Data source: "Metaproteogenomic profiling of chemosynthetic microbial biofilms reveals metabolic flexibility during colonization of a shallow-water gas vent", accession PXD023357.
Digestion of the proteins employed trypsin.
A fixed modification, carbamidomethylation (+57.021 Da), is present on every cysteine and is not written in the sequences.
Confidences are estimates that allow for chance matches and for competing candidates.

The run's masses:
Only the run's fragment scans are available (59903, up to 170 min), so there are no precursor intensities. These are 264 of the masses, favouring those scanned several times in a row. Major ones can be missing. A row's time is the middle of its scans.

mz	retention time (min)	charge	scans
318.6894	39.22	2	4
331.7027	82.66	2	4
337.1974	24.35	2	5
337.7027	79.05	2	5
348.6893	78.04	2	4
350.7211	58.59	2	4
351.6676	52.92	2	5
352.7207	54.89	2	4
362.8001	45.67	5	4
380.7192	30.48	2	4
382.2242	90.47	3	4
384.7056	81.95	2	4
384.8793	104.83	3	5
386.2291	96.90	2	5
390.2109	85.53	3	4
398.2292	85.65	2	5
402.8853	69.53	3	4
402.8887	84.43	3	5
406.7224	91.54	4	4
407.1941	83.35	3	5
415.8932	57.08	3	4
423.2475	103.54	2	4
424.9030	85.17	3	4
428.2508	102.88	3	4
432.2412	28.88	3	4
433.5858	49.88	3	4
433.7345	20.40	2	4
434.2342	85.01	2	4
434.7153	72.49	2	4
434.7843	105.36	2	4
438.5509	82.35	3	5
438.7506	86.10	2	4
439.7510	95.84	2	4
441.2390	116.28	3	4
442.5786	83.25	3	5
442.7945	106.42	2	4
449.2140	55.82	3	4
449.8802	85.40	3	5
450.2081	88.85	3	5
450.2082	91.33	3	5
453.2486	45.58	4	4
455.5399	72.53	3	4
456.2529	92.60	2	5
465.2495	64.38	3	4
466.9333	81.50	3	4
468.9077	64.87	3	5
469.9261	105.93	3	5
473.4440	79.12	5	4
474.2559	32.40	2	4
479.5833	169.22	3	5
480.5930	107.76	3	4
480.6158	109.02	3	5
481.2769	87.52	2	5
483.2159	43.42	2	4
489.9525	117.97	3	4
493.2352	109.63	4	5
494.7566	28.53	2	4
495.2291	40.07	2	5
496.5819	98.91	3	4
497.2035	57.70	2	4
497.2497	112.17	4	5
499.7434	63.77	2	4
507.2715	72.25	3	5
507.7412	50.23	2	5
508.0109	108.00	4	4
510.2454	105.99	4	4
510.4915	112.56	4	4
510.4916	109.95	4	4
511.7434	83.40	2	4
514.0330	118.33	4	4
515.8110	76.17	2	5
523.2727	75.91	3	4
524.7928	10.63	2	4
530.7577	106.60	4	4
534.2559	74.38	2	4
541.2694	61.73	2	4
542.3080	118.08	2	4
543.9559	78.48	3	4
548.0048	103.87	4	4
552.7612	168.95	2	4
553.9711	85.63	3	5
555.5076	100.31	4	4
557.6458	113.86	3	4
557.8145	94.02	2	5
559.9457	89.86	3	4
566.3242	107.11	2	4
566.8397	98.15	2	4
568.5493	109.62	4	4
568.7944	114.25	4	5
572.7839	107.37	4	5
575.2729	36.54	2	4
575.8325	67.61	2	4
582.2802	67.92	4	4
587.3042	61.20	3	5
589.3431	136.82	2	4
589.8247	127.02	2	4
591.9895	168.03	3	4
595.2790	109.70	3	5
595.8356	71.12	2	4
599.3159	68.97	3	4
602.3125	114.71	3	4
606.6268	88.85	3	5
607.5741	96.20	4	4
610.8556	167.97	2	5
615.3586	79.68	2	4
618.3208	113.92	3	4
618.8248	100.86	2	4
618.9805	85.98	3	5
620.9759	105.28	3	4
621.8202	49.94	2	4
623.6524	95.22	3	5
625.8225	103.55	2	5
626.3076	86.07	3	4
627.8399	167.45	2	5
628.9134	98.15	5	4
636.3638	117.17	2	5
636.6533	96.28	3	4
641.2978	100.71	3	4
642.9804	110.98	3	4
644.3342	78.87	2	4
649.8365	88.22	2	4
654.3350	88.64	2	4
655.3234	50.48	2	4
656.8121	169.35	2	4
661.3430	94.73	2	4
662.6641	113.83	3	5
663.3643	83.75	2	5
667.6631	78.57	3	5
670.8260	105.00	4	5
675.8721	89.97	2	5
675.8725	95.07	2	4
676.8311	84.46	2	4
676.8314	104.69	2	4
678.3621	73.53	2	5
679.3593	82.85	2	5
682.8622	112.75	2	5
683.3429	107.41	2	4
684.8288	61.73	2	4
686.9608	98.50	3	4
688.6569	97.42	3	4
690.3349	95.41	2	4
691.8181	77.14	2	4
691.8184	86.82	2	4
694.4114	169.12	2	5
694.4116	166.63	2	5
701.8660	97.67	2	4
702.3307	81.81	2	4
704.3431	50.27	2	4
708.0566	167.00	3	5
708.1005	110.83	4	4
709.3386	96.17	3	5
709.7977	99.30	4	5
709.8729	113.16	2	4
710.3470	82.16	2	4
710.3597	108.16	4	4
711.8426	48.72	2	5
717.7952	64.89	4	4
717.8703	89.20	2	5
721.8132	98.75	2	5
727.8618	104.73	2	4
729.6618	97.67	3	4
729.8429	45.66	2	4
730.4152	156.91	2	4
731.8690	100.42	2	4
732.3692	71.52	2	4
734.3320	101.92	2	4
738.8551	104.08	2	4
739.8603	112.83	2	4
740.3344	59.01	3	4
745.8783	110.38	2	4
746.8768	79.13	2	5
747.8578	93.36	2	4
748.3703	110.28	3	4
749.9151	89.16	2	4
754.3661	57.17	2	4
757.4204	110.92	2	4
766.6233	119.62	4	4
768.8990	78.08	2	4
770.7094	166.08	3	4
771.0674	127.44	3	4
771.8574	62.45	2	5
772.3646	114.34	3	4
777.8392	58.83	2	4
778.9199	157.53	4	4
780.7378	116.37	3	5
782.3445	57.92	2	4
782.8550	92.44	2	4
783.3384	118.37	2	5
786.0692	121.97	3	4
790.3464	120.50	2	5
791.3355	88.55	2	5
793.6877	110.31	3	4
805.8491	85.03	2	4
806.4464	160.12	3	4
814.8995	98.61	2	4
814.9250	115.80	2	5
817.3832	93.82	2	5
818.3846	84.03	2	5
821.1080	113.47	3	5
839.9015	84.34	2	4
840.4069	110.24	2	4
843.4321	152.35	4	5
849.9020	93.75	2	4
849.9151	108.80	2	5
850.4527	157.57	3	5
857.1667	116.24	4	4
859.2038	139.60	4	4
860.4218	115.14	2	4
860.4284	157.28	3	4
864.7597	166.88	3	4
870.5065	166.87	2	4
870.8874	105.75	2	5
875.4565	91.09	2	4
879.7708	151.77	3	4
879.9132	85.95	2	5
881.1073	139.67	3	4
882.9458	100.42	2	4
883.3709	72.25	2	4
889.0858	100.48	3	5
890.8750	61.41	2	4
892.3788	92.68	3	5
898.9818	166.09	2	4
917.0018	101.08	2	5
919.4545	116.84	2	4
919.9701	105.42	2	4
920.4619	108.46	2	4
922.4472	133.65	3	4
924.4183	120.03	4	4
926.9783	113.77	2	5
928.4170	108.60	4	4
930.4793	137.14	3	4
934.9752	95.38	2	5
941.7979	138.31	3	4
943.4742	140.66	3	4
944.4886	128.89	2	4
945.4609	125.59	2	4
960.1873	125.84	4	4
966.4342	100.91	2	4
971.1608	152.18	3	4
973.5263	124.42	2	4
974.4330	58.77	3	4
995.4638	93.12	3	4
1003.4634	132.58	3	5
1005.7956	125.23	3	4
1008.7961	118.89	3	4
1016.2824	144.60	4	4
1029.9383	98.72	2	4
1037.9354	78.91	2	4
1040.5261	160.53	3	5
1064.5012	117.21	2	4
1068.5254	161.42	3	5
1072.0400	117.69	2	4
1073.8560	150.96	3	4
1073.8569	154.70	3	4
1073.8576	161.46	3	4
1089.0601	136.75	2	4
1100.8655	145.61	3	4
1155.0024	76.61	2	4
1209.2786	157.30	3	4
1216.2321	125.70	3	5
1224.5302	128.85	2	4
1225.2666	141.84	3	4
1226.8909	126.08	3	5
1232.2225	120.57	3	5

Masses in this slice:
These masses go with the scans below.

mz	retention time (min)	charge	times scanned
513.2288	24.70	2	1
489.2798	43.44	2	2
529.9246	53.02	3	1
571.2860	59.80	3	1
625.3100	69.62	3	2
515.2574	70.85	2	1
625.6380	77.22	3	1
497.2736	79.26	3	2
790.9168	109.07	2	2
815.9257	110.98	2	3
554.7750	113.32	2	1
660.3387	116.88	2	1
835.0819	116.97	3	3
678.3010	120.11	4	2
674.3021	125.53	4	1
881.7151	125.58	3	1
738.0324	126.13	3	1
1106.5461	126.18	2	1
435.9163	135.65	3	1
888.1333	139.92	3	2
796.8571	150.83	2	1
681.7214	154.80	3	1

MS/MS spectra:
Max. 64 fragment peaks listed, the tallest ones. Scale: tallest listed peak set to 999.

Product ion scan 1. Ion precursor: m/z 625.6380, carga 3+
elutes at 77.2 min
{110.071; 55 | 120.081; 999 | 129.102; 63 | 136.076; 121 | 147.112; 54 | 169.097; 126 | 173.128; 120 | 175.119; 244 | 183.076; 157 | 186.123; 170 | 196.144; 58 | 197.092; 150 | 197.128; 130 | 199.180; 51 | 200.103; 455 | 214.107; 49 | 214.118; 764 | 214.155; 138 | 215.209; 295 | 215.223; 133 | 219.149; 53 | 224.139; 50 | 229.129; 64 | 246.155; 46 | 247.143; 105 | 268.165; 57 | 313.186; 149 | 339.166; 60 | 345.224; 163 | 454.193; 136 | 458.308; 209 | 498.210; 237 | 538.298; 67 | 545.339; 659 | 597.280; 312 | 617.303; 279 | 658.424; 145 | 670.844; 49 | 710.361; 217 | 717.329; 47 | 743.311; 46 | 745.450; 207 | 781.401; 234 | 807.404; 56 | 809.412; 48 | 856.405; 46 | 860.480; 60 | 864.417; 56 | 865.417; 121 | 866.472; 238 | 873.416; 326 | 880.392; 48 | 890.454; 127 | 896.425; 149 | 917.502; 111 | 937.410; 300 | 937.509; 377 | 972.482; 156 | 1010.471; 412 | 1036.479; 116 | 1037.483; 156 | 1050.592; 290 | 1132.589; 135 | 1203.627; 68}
ID: FNSN[+0.9840]AHANTGDSLSIVAR
Chance of being right: 0.55
Alternative assignments: FN[+0.9840]SNAHANTGDSLSIVAR (0.40)
Same sequence; the site is what is uncertain.
Fragment assignments, assuming the first:
imm H: 110.07
imm F: 120.08
y1: 175.12
y2-NH3: 229.13
y2: 246.16
y3: 345.22
y4: 458.31
y5: 545.34
y6: 658.42
y13^2+: 670.84
b7: 743.31
y7: 745.45
y16^2+: 807.40
y8: 860.48
y17^2+: 864.42
y9: 917.50
y11: 1132.59
y12: 1203.63

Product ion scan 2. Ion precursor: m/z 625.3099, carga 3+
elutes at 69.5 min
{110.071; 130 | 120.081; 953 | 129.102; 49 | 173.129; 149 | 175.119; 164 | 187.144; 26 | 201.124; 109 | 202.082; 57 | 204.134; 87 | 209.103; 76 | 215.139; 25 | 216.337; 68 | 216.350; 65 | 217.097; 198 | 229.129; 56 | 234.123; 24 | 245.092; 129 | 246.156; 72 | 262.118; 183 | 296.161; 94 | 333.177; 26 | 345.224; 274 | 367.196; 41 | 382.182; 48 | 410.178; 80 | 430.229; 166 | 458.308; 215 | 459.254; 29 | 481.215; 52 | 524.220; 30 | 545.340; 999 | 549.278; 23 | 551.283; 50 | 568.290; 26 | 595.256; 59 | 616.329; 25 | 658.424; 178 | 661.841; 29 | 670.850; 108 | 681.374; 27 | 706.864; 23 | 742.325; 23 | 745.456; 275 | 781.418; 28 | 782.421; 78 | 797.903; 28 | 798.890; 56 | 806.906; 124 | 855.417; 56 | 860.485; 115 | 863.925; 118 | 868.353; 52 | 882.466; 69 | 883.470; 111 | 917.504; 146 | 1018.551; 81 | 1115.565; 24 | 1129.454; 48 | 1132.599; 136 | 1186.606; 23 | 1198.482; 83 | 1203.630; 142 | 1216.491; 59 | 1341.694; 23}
ID: FNSNAHANTGDSLSIVAR
Chance of being right: 0.99
Fragment assignments:
imm H: 110.07
imm F: 120.08
int. SL-CO: 173.13
y1: 175.12
int. SL: 201.12
int. NS: 202.08
int. AH: 209.10
y2-NH3: 229.13
a2: 234.12
b2-NH3: 245.09
y2: 246.16
b2: 262.12
y3: 345.22
int. SNAH: 410.18
y4: 458.31
y9^2+: 459.25
y5: 545.34
y6: 658.42
y13-H2O^2+: 661.84
y13^2+: 670.85
b7: 742.33
y7: 745.46
y16-H2O^2+: 797.90
y16^2+: 806.91
y17-NH3^2+: 855.42
y8: 860.49
y17^2+: 863.93
y9: 917.50
y10: 1018.55
y11-NH3: 1115.57
b11: 1129.45
y11: 1132.60
y12-NH3: 1186.61
b12-H2O: 1198.48
y12: 1203.63
b12: 1216.49

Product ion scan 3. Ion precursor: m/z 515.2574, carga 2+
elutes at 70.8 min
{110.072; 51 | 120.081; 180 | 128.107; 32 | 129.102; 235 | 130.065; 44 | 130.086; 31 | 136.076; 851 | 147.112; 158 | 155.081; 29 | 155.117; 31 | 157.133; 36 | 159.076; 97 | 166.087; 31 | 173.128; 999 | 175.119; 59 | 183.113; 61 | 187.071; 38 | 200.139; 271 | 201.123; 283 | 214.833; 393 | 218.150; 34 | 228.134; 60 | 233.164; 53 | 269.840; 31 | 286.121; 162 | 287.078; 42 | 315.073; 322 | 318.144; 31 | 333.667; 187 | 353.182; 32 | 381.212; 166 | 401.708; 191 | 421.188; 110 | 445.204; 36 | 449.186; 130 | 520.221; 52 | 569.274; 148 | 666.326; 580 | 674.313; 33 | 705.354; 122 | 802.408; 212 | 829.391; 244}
ID: SIYPGMYAK
Chance of being right: 0.99
Fragment assignments:
y1-H2O: 129.10
y1-NH3: 130.09
imm Y: 136.08
y1: 147.11
int. PG: 155.08
a2: 173.13
b2-H2O: 183.11
y2-H2O: 200.14
b2: 201.12
y2: 218.15
int. PGM: 286.12
int. YPG: 318.14
y6^2+: 333.67
y3: 381.21
int. YPGM: 449.19
int. PGMYA: 520.22
y5: 569.27
y6: 666.33
y7: 829.39

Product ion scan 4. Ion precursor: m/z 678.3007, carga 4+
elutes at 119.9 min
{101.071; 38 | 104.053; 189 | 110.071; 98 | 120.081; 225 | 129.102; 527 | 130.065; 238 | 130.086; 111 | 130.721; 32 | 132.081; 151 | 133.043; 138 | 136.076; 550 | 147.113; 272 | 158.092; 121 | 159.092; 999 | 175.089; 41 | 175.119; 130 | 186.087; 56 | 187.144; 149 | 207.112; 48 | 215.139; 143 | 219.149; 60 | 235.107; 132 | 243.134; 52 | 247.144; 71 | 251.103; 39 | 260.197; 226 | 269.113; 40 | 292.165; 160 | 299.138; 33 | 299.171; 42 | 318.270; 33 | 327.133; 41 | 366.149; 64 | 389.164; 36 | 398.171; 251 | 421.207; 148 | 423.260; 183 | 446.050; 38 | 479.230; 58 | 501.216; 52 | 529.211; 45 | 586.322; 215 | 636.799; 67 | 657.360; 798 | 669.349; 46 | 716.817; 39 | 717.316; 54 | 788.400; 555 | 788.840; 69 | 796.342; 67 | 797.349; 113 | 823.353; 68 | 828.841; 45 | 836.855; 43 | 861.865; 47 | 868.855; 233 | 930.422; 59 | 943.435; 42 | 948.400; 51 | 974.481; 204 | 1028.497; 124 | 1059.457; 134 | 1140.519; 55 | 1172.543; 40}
ID: YKELVEEHPM[+15.9949]CSGCWMAYYIK
Chance of being right: 0.99
Fragment assignments:
imm M: 104.05
imm H: 110.07
y1-H2O: 129.10
y1-NH3: 130.09
imm C(cam): 133.04
imm Y: 136.08
y1: 147.11
imm W: 159.09
int. AY-CO: 207.11
int. EL-CO: 215.14
int. AY: 235.11
int. EL: 243.13
y2: 260.20
b2: 292.17
int. YY-CO: 299.14
int. YY: 327.13
int. MAY: 366.15
int. WMA: 389.16
int. AYY: 398.17
b3: 421.21
y3: 423.26
y7-NH3^2+: 479.23
int. MAYY: 529.21
y4: 586.32
b10^2+: 636.80
y5: 657.36
b11^2+: 716.82
b11^2+ isotope: 717.32
y6: 788.40
b13^2+: 788.84
b14^2+: 868.86
y7: 974.48
b8: 1028.50

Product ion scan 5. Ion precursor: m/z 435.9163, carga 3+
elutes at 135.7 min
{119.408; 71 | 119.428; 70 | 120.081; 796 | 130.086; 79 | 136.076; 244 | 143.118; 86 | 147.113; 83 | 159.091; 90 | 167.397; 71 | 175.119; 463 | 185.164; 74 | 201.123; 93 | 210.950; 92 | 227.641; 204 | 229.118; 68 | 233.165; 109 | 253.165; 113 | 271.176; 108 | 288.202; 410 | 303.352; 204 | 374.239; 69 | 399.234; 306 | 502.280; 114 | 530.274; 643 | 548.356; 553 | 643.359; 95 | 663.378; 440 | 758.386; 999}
ID: LREMLDLFLR
Chance of being right: 0.99
Fragment assignments:
imm F: 120.08
y1: 175.12
int. LD-CO: 201.12
int. LD: 229.12
b2-NH3: 253.17
y2-NH3: 271.18
y2: 288.20
b3: 399.23
a4: 502.28
b4: 530.27
y4: 548.36
b5: 643.36
y5: 663.38
b6: 758.39

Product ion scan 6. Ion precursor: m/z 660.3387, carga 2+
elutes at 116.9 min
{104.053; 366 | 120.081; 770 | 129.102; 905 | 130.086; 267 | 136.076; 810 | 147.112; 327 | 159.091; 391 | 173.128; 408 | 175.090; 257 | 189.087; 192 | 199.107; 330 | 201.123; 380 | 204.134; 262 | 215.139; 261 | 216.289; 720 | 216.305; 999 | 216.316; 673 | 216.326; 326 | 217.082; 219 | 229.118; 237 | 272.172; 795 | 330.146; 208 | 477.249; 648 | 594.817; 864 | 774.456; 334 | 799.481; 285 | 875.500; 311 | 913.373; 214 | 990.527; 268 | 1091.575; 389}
ID: MPTDTLAICLGK
Chance of being right: 0.99
Fragment assignments:
imm M: 104.05
y1-H2O: 129.10
y1-NH3: 130.09
y1: 147.11
y2: 204.13
b3: 330.15
y4: 477.25
y11^2+: 594.82
y7: 774.46
y8: 875.50
y9: 990.53
y10: 1091.58

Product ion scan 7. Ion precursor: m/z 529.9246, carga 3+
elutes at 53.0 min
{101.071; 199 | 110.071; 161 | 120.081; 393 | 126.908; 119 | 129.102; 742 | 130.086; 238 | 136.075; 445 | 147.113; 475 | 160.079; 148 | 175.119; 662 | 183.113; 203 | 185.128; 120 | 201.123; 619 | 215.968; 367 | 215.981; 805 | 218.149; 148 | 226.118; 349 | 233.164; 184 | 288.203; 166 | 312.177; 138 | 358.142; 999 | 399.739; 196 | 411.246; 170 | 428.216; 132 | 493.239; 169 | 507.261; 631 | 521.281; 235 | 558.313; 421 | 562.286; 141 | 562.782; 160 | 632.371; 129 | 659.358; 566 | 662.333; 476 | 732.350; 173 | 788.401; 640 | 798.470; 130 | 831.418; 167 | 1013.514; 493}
ID: EVM[+15.9949]AQPQETFVHR
Chance of being right: 0.99
Fragment assignments:
imm Q: 101.07
imm H: 110.07
imm F: 120.08
y1: 175.12
a2: 201.12
int. QP: 226.12
y2: 312.18
b3-H2O: 358.14
y3: 411.25
y8^2+: 507.26
y4: 558.31
y9-H2O^2+: 562.29
y9-NH3^2+: 562.78
y5: 659.36
y6: 788.40
y8: 1013.51

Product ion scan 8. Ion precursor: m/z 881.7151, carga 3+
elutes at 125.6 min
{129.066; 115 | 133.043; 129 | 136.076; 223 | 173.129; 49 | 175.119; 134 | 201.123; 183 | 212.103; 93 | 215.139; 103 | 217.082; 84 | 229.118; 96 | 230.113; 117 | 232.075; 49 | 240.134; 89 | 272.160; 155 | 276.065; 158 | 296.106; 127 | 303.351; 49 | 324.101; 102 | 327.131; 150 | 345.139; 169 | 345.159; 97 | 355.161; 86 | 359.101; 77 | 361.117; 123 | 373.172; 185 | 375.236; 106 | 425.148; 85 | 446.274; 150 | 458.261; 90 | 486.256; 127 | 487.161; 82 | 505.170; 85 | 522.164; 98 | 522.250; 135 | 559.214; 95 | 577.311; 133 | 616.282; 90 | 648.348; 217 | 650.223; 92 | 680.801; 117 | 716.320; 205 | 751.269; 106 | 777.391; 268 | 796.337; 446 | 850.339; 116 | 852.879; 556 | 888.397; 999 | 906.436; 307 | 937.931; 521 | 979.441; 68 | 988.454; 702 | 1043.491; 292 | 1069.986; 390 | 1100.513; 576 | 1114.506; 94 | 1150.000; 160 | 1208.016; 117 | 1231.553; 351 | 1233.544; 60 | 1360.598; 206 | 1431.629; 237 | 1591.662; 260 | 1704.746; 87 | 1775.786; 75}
ID: AGTS[+27.9949]CYTVALCAEMGHEEAMASIR
Chance of being right: 0.90
Fragment assignments:
b2: 129.07
imm C(cam): 133.04
imm Y: 136.08
int. TV-CO: 173.13
y1: 175.12
int. TV: 201.12
b3-H2O: 212.10
int. TS[+27.9949]: 217.08
b3: 230.11
int. CA: 232.08
int. TVA: 272.16
int. S[+27.9949]C: 276.07
int. CY-CO: 296.11
int. CY: 324.10
b4-H2O: 327.13
b4: 345.14
int. ALC: 345.16
int. CAE: 361.12
y3: 375.24
int. CYT: 425.15
y4: 446.27
b5-H2O: 487.16
b5: 505.17
y9^2+: 522.25
y5: 577.31
y11^2+: 616.28
y6: 648.35
b6-H2O: 650.22
y12^2+: 680.80
y13^2+: 716.32
b7-H2O: 751.27
y7: 777.39
y14^2+: 796.34
b8-H2O: 850.34
y15^2+: 852.88
y16^2+: 888.40
y8: 906.44
y17^2+: 937.93
y18-H2O^2+: 979.44
y18^2+: 988.45
y9: 1043.49
y19^2+: 1069.99
y10: 1100.51
y20^2+: 1150.00
y11: 1231.55
y12: 1360.60
y13: 1431.63
y14: 1591.66
y15: 1704.75
y16: 1775.79

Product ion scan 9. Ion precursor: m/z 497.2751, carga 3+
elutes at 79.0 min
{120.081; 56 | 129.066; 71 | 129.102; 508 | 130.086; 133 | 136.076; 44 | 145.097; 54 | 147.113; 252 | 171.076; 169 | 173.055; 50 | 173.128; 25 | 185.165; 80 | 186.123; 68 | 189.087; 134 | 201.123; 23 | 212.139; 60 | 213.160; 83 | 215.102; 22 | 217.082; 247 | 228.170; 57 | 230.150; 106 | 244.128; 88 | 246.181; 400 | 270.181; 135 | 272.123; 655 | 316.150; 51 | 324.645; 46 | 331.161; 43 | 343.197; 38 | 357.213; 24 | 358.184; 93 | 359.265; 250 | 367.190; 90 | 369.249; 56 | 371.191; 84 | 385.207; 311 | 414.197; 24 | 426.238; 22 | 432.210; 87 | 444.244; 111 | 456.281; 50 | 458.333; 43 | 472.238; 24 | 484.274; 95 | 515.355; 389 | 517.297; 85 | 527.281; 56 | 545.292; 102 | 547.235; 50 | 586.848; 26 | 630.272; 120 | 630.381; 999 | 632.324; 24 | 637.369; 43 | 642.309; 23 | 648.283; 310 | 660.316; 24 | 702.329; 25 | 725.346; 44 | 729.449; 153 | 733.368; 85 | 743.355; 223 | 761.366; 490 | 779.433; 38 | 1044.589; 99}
ID: TDTKSDLVDGVIVK
Chance of being right: 0.99
Fragment assignments:
y1-H2O: 129.10
y1-NH3: 130.09
y1: 147.11
int. DG: 173.06
int. LV-CO: 185.17
a2: 189.09
int. TK-H2O: 212.14
int. LV: 213.16
b4-NH3^2+: 215.10
b2: 217.08
y2-H2O: 228.17
int. TK: 230.15
y2: 246.18
int. GVI: 270.18
int. VDG: 272.12
int. SDL: 316.15
b6^2+: 324.65
int. KSD: 331.16
y3: 359.27
int. GVIV: 369.25
int. VDGV: 371.19
int. LVDG: 385.21
int. DTKS: 432.21
int. KSDL: 444.24
y4: 458.33
y5: 515.36
y11^2+: 586.85
b6-H2O: 630.27
y6: 630.38
y12^2+: 637.37
b6: 648.28
y7: 729.45
a7: 733.37
b7-H2O: 743.36
b7: 761.37
y10: 1044.59

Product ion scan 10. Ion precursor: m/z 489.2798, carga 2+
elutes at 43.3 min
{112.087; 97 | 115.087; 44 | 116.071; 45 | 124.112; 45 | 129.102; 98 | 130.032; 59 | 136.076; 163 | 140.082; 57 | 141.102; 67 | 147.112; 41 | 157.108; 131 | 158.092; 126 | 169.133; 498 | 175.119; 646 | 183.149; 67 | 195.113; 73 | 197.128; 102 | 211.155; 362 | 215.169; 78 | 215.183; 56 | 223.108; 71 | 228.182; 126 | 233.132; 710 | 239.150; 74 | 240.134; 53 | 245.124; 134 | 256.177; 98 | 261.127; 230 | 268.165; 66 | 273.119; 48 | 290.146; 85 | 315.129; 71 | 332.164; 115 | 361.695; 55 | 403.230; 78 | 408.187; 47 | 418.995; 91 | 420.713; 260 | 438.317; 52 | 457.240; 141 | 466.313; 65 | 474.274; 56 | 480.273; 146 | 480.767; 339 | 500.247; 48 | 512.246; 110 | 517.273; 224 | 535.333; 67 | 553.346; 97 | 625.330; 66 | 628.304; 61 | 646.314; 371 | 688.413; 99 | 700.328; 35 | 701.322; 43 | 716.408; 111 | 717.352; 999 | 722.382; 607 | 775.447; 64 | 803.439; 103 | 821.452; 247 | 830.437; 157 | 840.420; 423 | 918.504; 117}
ID: RVPISYSR
Chance of being right: 0.99
Fragment assignments:
imm R-NH3: 112.09
imm Y: 136.08
y1-H2O: 157.11
y1-NH3: 158.09
y1: 175.12
a2: 228.18
b2-NH3: 239.15
y2-NH3: 245.12
b2: 256.18
y6^2+: 361.70
y3-NH3: 408.19
a4: 438.32
b4: 466.31
precursor-H2O^2+: 480.27
precursor-NH3^2+: 480.77
y4: 512.25
b5-H2O: 535.33
b5: 553.35
y5: 625.33
a6: 688.41
b6: 716.41
y6: 722.38
a7: 775.45
b7: 803.44
y7: 821.45

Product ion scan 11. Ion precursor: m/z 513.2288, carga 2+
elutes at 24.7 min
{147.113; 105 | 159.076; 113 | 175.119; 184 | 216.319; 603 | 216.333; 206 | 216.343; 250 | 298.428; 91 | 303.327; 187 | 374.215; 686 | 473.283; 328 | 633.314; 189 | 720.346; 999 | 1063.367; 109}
ID: TGM[+15.9949]SCVGAAR
Chance of being right: 0.99
Fragment assignments:
b2: 159.08
y1: 175.12
y4: 374.22
y5: 473.28
y6: 633.31
y7: 720.35

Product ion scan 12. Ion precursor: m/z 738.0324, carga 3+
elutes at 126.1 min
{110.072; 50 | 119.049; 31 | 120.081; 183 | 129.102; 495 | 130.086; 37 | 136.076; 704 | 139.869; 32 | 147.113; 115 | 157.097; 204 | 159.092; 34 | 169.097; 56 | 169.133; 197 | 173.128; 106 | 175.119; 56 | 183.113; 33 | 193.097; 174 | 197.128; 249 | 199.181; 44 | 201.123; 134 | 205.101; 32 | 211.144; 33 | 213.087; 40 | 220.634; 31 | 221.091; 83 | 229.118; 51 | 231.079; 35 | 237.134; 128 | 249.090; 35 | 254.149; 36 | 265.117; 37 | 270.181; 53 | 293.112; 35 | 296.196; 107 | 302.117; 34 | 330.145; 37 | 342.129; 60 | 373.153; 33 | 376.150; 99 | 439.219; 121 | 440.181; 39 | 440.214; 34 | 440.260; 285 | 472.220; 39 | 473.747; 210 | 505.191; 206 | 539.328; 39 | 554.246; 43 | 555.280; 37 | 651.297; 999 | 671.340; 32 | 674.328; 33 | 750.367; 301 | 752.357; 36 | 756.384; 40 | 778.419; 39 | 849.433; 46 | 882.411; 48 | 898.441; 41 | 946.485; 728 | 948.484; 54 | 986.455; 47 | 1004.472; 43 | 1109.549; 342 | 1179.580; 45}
ID: GVLN[+0.9840]GTAAAM[+15.9949]TVYPVVPDYEK
Chance of being right: 0.90
Fragment assignments:
a2: 129.10
y1-NH3: 130.09
imm Y: 136.08
y1: 147.11
b2: 157.10
int. PV-CO: 169.13
int. TV-CO: 173.13
int. TV-H2O: 183.11
int. PV: 197.13
int. TV: 201.12
int. PD: 213.09
int. LN[+0.9840]: 229.12
int. M[+15.9949]T-H2O: 231.08
int. M[+15.9949]T: 249.09
int. YE-CO: 265.12
b3: 270.18
int. YE: 293.11
int. PVV: 296.20
int. PDY: 376.15
y3: 439.22
y8^2+: 473.75
int. PDYE: 505.19
y4: 554.25
y9^2+: 555.28
y5: 651.30
int. PVVPDY: 671.34
y6: 750.37
b9: 756.38
y7: 849.43
y8: 946.49
b11-H2O: 986.46
b11: 1004.47
y9: 1109.55

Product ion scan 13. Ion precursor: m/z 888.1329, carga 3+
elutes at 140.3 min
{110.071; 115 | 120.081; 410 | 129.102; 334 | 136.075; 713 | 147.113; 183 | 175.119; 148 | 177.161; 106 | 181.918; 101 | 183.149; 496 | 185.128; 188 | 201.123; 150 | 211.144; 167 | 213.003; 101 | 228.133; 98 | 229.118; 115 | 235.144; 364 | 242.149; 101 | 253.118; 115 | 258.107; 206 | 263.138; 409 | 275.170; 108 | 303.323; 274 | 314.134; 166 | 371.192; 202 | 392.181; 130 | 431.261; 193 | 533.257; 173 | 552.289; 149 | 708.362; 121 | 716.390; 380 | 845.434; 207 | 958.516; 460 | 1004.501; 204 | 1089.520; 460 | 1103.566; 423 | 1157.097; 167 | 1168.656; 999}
ID: VYEVGKEQAVLM[+15.9949]MPILEGLDGVQK
Chance of being right: 0.45
Alternative assignments: VYEVGKEQAVLMM[+15.9949]PILEGLDGVQK (0.45)
Same sequence; the site is what is uncertain.
Fragment assignments, assuming the first:
y1-H2O: 129.10
imm Y: 136.08
y1: 147.11
int. PI-CO: 183.15
int. EV-CO: 201.12
int. PI: 211.14
int. VQ: 228.13
int. EV: 229.12
a2: 235.14
int. EQ: 258.11
b2: 263.14
y2: 275.17
b3: 392.18
y4: 431.26
b10^2+: 552.29
y7: 716.39
y8: 845.43
y9: 958.52
b9: 1004.50
b10: 1103.57
y11: 1168.66

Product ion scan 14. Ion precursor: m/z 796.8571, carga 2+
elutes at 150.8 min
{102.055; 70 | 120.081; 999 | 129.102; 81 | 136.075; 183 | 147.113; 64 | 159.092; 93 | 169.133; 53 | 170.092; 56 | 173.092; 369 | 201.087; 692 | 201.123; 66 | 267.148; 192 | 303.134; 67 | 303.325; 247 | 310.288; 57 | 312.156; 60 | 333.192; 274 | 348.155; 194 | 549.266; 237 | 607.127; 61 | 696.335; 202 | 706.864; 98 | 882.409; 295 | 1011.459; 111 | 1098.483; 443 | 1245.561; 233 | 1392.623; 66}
ID: unassigned

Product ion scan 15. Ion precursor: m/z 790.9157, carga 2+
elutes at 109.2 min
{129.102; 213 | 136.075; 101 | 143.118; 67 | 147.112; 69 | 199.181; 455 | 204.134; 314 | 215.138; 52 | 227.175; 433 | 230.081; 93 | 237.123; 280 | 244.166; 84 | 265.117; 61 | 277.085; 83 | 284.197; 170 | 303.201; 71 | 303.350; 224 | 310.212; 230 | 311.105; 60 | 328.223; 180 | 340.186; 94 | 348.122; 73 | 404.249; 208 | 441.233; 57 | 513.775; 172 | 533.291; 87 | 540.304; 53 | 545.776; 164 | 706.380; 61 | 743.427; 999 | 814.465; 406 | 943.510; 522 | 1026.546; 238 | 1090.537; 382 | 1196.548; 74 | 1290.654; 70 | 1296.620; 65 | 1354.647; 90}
ID: LLTYM[+15.9949]EAPLETVGK
Chance of being right: 0.99
Fragment assignments:
y1-H2O: 129.10
imm Y: 136.08
y1: 147.11
a2: 199.18
y2: 204.13
int. LT: 215.14
b2: 227.18
int. TY-CO: 237.12
int. TY: 265.12
int. M[+15.9949]E: 277.09
y3: 303.20
b3-H2O: 310.21
int. YM[+15.9949]: 311.11
b3: 328.22
int. PLE: 340.19
int. M[+15.9949]EA: 348.12
y4: 404.25
int. PLET: 441.23
y10-CH4SO^2+: 513.78
y5: 533.29
int. PLETV: 540.30
y10^2+: 545.78
y7: 743.43
y8: 814.47
y9: 943.51
y10-CH4SO: 1026.55
y10: 1090.54
y12-CH4SO: 1290.65
y12: 1354.65

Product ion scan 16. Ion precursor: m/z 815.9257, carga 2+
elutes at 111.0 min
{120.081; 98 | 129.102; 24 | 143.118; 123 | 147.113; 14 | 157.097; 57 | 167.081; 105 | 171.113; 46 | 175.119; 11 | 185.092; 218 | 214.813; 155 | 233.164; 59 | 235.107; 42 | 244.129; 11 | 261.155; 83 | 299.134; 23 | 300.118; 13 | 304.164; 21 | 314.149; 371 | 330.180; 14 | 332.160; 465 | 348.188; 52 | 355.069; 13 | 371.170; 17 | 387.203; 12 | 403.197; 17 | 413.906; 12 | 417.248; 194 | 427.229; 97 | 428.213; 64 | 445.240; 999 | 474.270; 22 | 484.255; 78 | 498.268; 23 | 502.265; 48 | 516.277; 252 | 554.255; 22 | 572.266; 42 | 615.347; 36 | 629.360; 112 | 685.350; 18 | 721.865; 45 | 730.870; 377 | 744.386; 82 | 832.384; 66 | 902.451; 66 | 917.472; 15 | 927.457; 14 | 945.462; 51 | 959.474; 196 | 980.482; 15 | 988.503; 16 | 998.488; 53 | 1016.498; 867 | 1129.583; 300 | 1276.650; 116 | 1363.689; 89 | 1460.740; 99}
ID: unidentified

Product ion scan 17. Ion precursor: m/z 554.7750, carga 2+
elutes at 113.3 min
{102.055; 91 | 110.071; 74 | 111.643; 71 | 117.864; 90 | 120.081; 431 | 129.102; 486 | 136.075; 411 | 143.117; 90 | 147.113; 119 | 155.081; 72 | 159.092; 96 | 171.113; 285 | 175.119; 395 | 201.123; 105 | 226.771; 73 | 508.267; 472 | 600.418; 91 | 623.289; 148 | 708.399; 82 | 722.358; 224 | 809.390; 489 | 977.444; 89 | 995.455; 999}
ID: IGESVDFWR
Chance of being right: 0.99
Fragment assignments:
imm E: 102.06
imm F: 120.08
a2: 143.12
imm W: 159.09
b2: 171.11
y1: 175.12
y3: 508.27
y4: 623.29
y5: 722.36
y6: 809.39
y8-H2O: 977.44
y8: 995.46

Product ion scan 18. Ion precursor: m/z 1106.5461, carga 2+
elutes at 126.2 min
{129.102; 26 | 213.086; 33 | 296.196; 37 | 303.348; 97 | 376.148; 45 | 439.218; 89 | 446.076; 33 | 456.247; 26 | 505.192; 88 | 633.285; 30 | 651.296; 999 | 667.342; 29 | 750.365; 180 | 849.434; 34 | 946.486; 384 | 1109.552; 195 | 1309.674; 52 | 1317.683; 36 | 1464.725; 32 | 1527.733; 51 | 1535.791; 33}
Same neutral mass as scan 12, at another charge and at about the same time. Recurring here: scan 12's y3, y5, y6, y7, y8 and y9.
ID: GVLN[+0.9840]GTAAAM[+15.9949]TVYPVVPDYEK
Chance of being right: 0.90
Fragment assignments:
a2: 129.10
int. PD: 213.09
int. PVV: 296.20
int. PDY: 376.15
y3: 439.22
int. PDYE: 505.19
y5-H2O: 633.29
y5: 651.30
b8-H2O: 667.34
y6: 750.37
y7: 849.43
y8: 946.49
y9: 1109.55
y11: 1309.67
y13: 1527.73

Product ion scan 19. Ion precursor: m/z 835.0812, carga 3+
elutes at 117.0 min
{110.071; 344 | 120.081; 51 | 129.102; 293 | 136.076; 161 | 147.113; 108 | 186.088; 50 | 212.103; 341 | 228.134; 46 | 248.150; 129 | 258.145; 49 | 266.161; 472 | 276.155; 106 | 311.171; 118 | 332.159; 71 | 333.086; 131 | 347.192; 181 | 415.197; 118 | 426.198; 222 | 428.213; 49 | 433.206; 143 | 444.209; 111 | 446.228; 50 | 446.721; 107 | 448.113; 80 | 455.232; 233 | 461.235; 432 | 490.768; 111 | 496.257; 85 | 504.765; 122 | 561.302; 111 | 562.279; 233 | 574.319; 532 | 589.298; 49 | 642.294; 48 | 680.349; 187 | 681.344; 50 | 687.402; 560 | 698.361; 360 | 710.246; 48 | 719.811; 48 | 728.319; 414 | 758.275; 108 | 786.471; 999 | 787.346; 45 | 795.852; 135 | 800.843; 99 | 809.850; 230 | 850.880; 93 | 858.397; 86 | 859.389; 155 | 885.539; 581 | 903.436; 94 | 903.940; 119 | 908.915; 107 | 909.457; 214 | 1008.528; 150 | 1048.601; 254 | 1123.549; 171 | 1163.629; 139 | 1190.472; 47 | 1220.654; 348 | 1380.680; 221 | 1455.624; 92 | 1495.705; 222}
ID: HKPSFTPNVDCGDYVVIINAEK
Chance of being right: 0.99
Fragment assignments:
imm H: 110.07
imm F: 120.08
y1-H2O: 129.10
imm Y: 136.08
y1: 147.11
int. NA: 186.09
int. PN: 212.10
int. IN: 228.13
b2-H2O: 248.15
y2-H2O: 258.15
b2: 266.16
y2: 276.16
int. PNV: 311.17
int. PSF: 332.16
int. DCG: 333.09
y3: 347.19
int. PNVD: 426.20
int. INAE: 428.21
int. PSFT: 433.21
y4-NH3: 444.21
b8-H2O^2+: 446.23
b8-NH3^2+: 446.72
int. DCGD: 448.11
b8^2+: 455.23
y4: 461.24
b9-NH3^2+: 496.26
b9^2+: 504.77
b10^2+: 562.28
y5: 574.32
b11^2+: 642.29
b6-H2O: 680.35
y6: 687.40
b6: 698.36
b13-NH3^2+: 719.81
b13^2+: 728.32
y7: 786.47
b14-H2O^2+: 800.84
b14^2+: 809.85
b15^2+: 859.39
y8: 885.54
y16^2+: 903.44
y16^2+ isotope: 903.94
b16^2+: 908.92
b8: 909.46
b9: 1008.53
y9: 1048.60
b10: 1123.55
y10: 1163.63
y11: 1220.65
y12: 1380.68
b13: 1455.62
y13: 1495.71

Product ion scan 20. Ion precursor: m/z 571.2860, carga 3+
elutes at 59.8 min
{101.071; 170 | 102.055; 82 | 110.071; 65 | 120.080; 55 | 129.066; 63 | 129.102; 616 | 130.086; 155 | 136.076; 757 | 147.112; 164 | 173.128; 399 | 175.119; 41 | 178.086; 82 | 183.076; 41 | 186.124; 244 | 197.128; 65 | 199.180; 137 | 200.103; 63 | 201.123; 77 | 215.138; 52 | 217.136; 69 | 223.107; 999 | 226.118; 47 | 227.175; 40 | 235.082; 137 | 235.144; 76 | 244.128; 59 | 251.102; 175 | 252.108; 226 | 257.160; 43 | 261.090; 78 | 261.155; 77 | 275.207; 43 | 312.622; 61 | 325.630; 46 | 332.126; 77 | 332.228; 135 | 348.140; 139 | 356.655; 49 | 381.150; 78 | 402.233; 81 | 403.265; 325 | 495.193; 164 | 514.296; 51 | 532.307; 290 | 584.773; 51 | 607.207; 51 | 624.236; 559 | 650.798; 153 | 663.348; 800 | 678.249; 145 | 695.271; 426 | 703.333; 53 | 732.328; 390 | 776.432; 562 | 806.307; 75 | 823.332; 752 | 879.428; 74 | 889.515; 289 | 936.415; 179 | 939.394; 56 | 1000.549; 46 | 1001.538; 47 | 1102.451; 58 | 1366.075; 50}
ID: NHENEAQIIMEAGKK
Chance of being right: 0.99
Fragment assignments:
imm Q: 101.07
imm E: 102.06
imm H: 110.07
int. AG: 129.07
y1-H2O: 129.10
y1-NH3: 130.09
y1: 147.11
int. GK: 186.12
int. II-CO: 199.18
int. AQ: 200.10
int. II: 227.18
b2-NH3: 235.08
b2: 252.11
int. AGK: 257.16
int. ME: 261.09
y2: 275.21
b5^2+: 312.62
int. MEA: 332.13
y3: 332.23
b6^2+: 348.14
b3: 381.15
y4: 403.27
b4: 495.19
y5-H2O: 514.30
y5: 532.31
b5-NH3: 607.21
b5: 624.24
y6: 663.35
b6-NH3: 678.25
b6: 695.27
y7: 776.43
b7-NH3: 806.31
b7: 823.33
y8: 889.52
b8: 936.42
y9-NH3: 1000.55

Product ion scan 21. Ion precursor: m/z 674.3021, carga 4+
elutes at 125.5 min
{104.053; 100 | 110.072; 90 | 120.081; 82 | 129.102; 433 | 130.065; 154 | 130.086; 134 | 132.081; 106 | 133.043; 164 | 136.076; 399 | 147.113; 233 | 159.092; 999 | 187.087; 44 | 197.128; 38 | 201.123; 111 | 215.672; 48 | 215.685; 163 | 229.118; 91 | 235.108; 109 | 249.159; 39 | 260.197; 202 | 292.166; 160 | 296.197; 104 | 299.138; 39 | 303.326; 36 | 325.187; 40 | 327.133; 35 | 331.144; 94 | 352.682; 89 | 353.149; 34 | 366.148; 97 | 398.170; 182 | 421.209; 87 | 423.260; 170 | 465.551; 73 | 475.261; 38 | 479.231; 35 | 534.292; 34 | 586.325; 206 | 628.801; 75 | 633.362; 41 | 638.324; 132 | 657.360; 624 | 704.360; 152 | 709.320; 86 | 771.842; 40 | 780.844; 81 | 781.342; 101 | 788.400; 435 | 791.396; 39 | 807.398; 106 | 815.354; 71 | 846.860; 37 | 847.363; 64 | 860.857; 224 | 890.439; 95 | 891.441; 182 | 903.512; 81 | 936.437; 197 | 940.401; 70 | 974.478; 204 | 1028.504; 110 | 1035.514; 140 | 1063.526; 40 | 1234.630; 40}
Relative to scan 4, the neutral mass is about 15.99 Da lighter. Shared peaks include scan 4's b8, y1, y2, y3, y4, y5, y6 and y7. Moved by the same mass, divided by the ion's charge: that scan's b10^2+ to 628.80, b13^2+ to 780.84, b14^2+ to 860.86.
ID: YKELVEEHPMCSGCWMAYYIK
Chance of being right: 0.99
Fragment assignments:
imm M: 104.05
imm H: 110.07
y1-H2O: 129.10
y1-NH3: 130.09
imm C(cam): 133.04
imm Y: 136.08
y1: 147.11
imm W: 159.09
int. VE-CO: 201.12
int. VE: 229.12
int. AY: 235.11
y2: 260.20
b2: 292.17
int. YY-CO: 299.14
int. YY: 327.13
int. MAY: 366.15
int. AYY: 398.17
b3: 421.21
y3: 423.26
y7-NH3^2+: 479.23
b4: 534.29
y4: 586.33
b10^2+: 628.80
b5: 633.36
y5: 657.36
b13-H2O^2+: 771.84
b13^2+: 780.84
b13^2+ isotope: 781.34
y6: 788.40
b14^2+: 860.86
b7: 891.44
y7: 974.48
b8: 1028.50

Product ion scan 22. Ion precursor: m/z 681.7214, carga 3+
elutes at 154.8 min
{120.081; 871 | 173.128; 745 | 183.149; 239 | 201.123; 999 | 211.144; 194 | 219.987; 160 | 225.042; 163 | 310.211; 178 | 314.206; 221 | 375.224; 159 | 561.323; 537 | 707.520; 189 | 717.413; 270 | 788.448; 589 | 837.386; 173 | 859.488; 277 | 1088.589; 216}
ID: SLLPIVNAFTQAAGVSVVEK
Chance of being right: 0.90
Fragment assignments:
imm F: 120.08
a2: 173.13
int. LP-CO: 183.15
b2: 201.12
int. LP: 211.14
int. PIV: 310.21
b3: 314.21
y3: 375.22
y5: 561.32
y7: 717.41
y8: 788.45
y9: 859.49
y11: 1088.59

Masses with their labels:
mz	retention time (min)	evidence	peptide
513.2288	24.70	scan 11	TGM[+15.9949]SCVGAAR
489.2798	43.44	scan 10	RVPISYSR
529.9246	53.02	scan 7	EVM[+15.9949]AQPQETFVHR
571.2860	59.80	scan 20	NHENEAQIIMEAGKK
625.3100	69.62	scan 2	FNSNAHANTGDSLSIVAR
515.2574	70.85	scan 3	SIYPGMYAK
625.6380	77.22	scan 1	FNSN[+0.9840]AHANTGDSLSIVAR (site uncertain)
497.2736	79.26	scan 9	TDTKSDLVDGVIVK
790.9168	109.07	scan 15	LLTYM[+15.9949]EAPLETVGK
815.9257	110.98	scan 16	unknown
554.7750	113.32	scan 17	IGESVDFWR
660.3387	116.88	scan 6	MPTDTLAICLGK
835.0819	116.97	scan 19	HKPSFTPNVDCGDYVVIINAEK
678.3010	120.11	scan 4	YKELVEEHPM[+15.9949]CSGCWMAYYIK
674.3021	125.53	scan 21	YKELVEEHPMCSGCWMAYYIK
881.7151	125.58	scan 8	AGTS[+27.9949]CYTVALCAEMGHEEAMASIR
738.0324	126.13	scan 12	GVLN[+0.9840]GTAAAM[+15.9949]TVYPVVPDYEK
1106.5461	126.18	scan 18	GVLN[+0.9840]GTAAAM[+15.9949]TVYPVVPDYEK
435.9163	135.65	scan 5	LREMLDLFLR
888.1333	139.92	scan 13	VYEVGKEQAVLM[+15.9949]MPILEGLDGVQK (site uncertain)
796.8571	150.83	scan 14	unknown
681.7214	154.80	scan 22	SLLPIVNAFTQAAGVSVVEK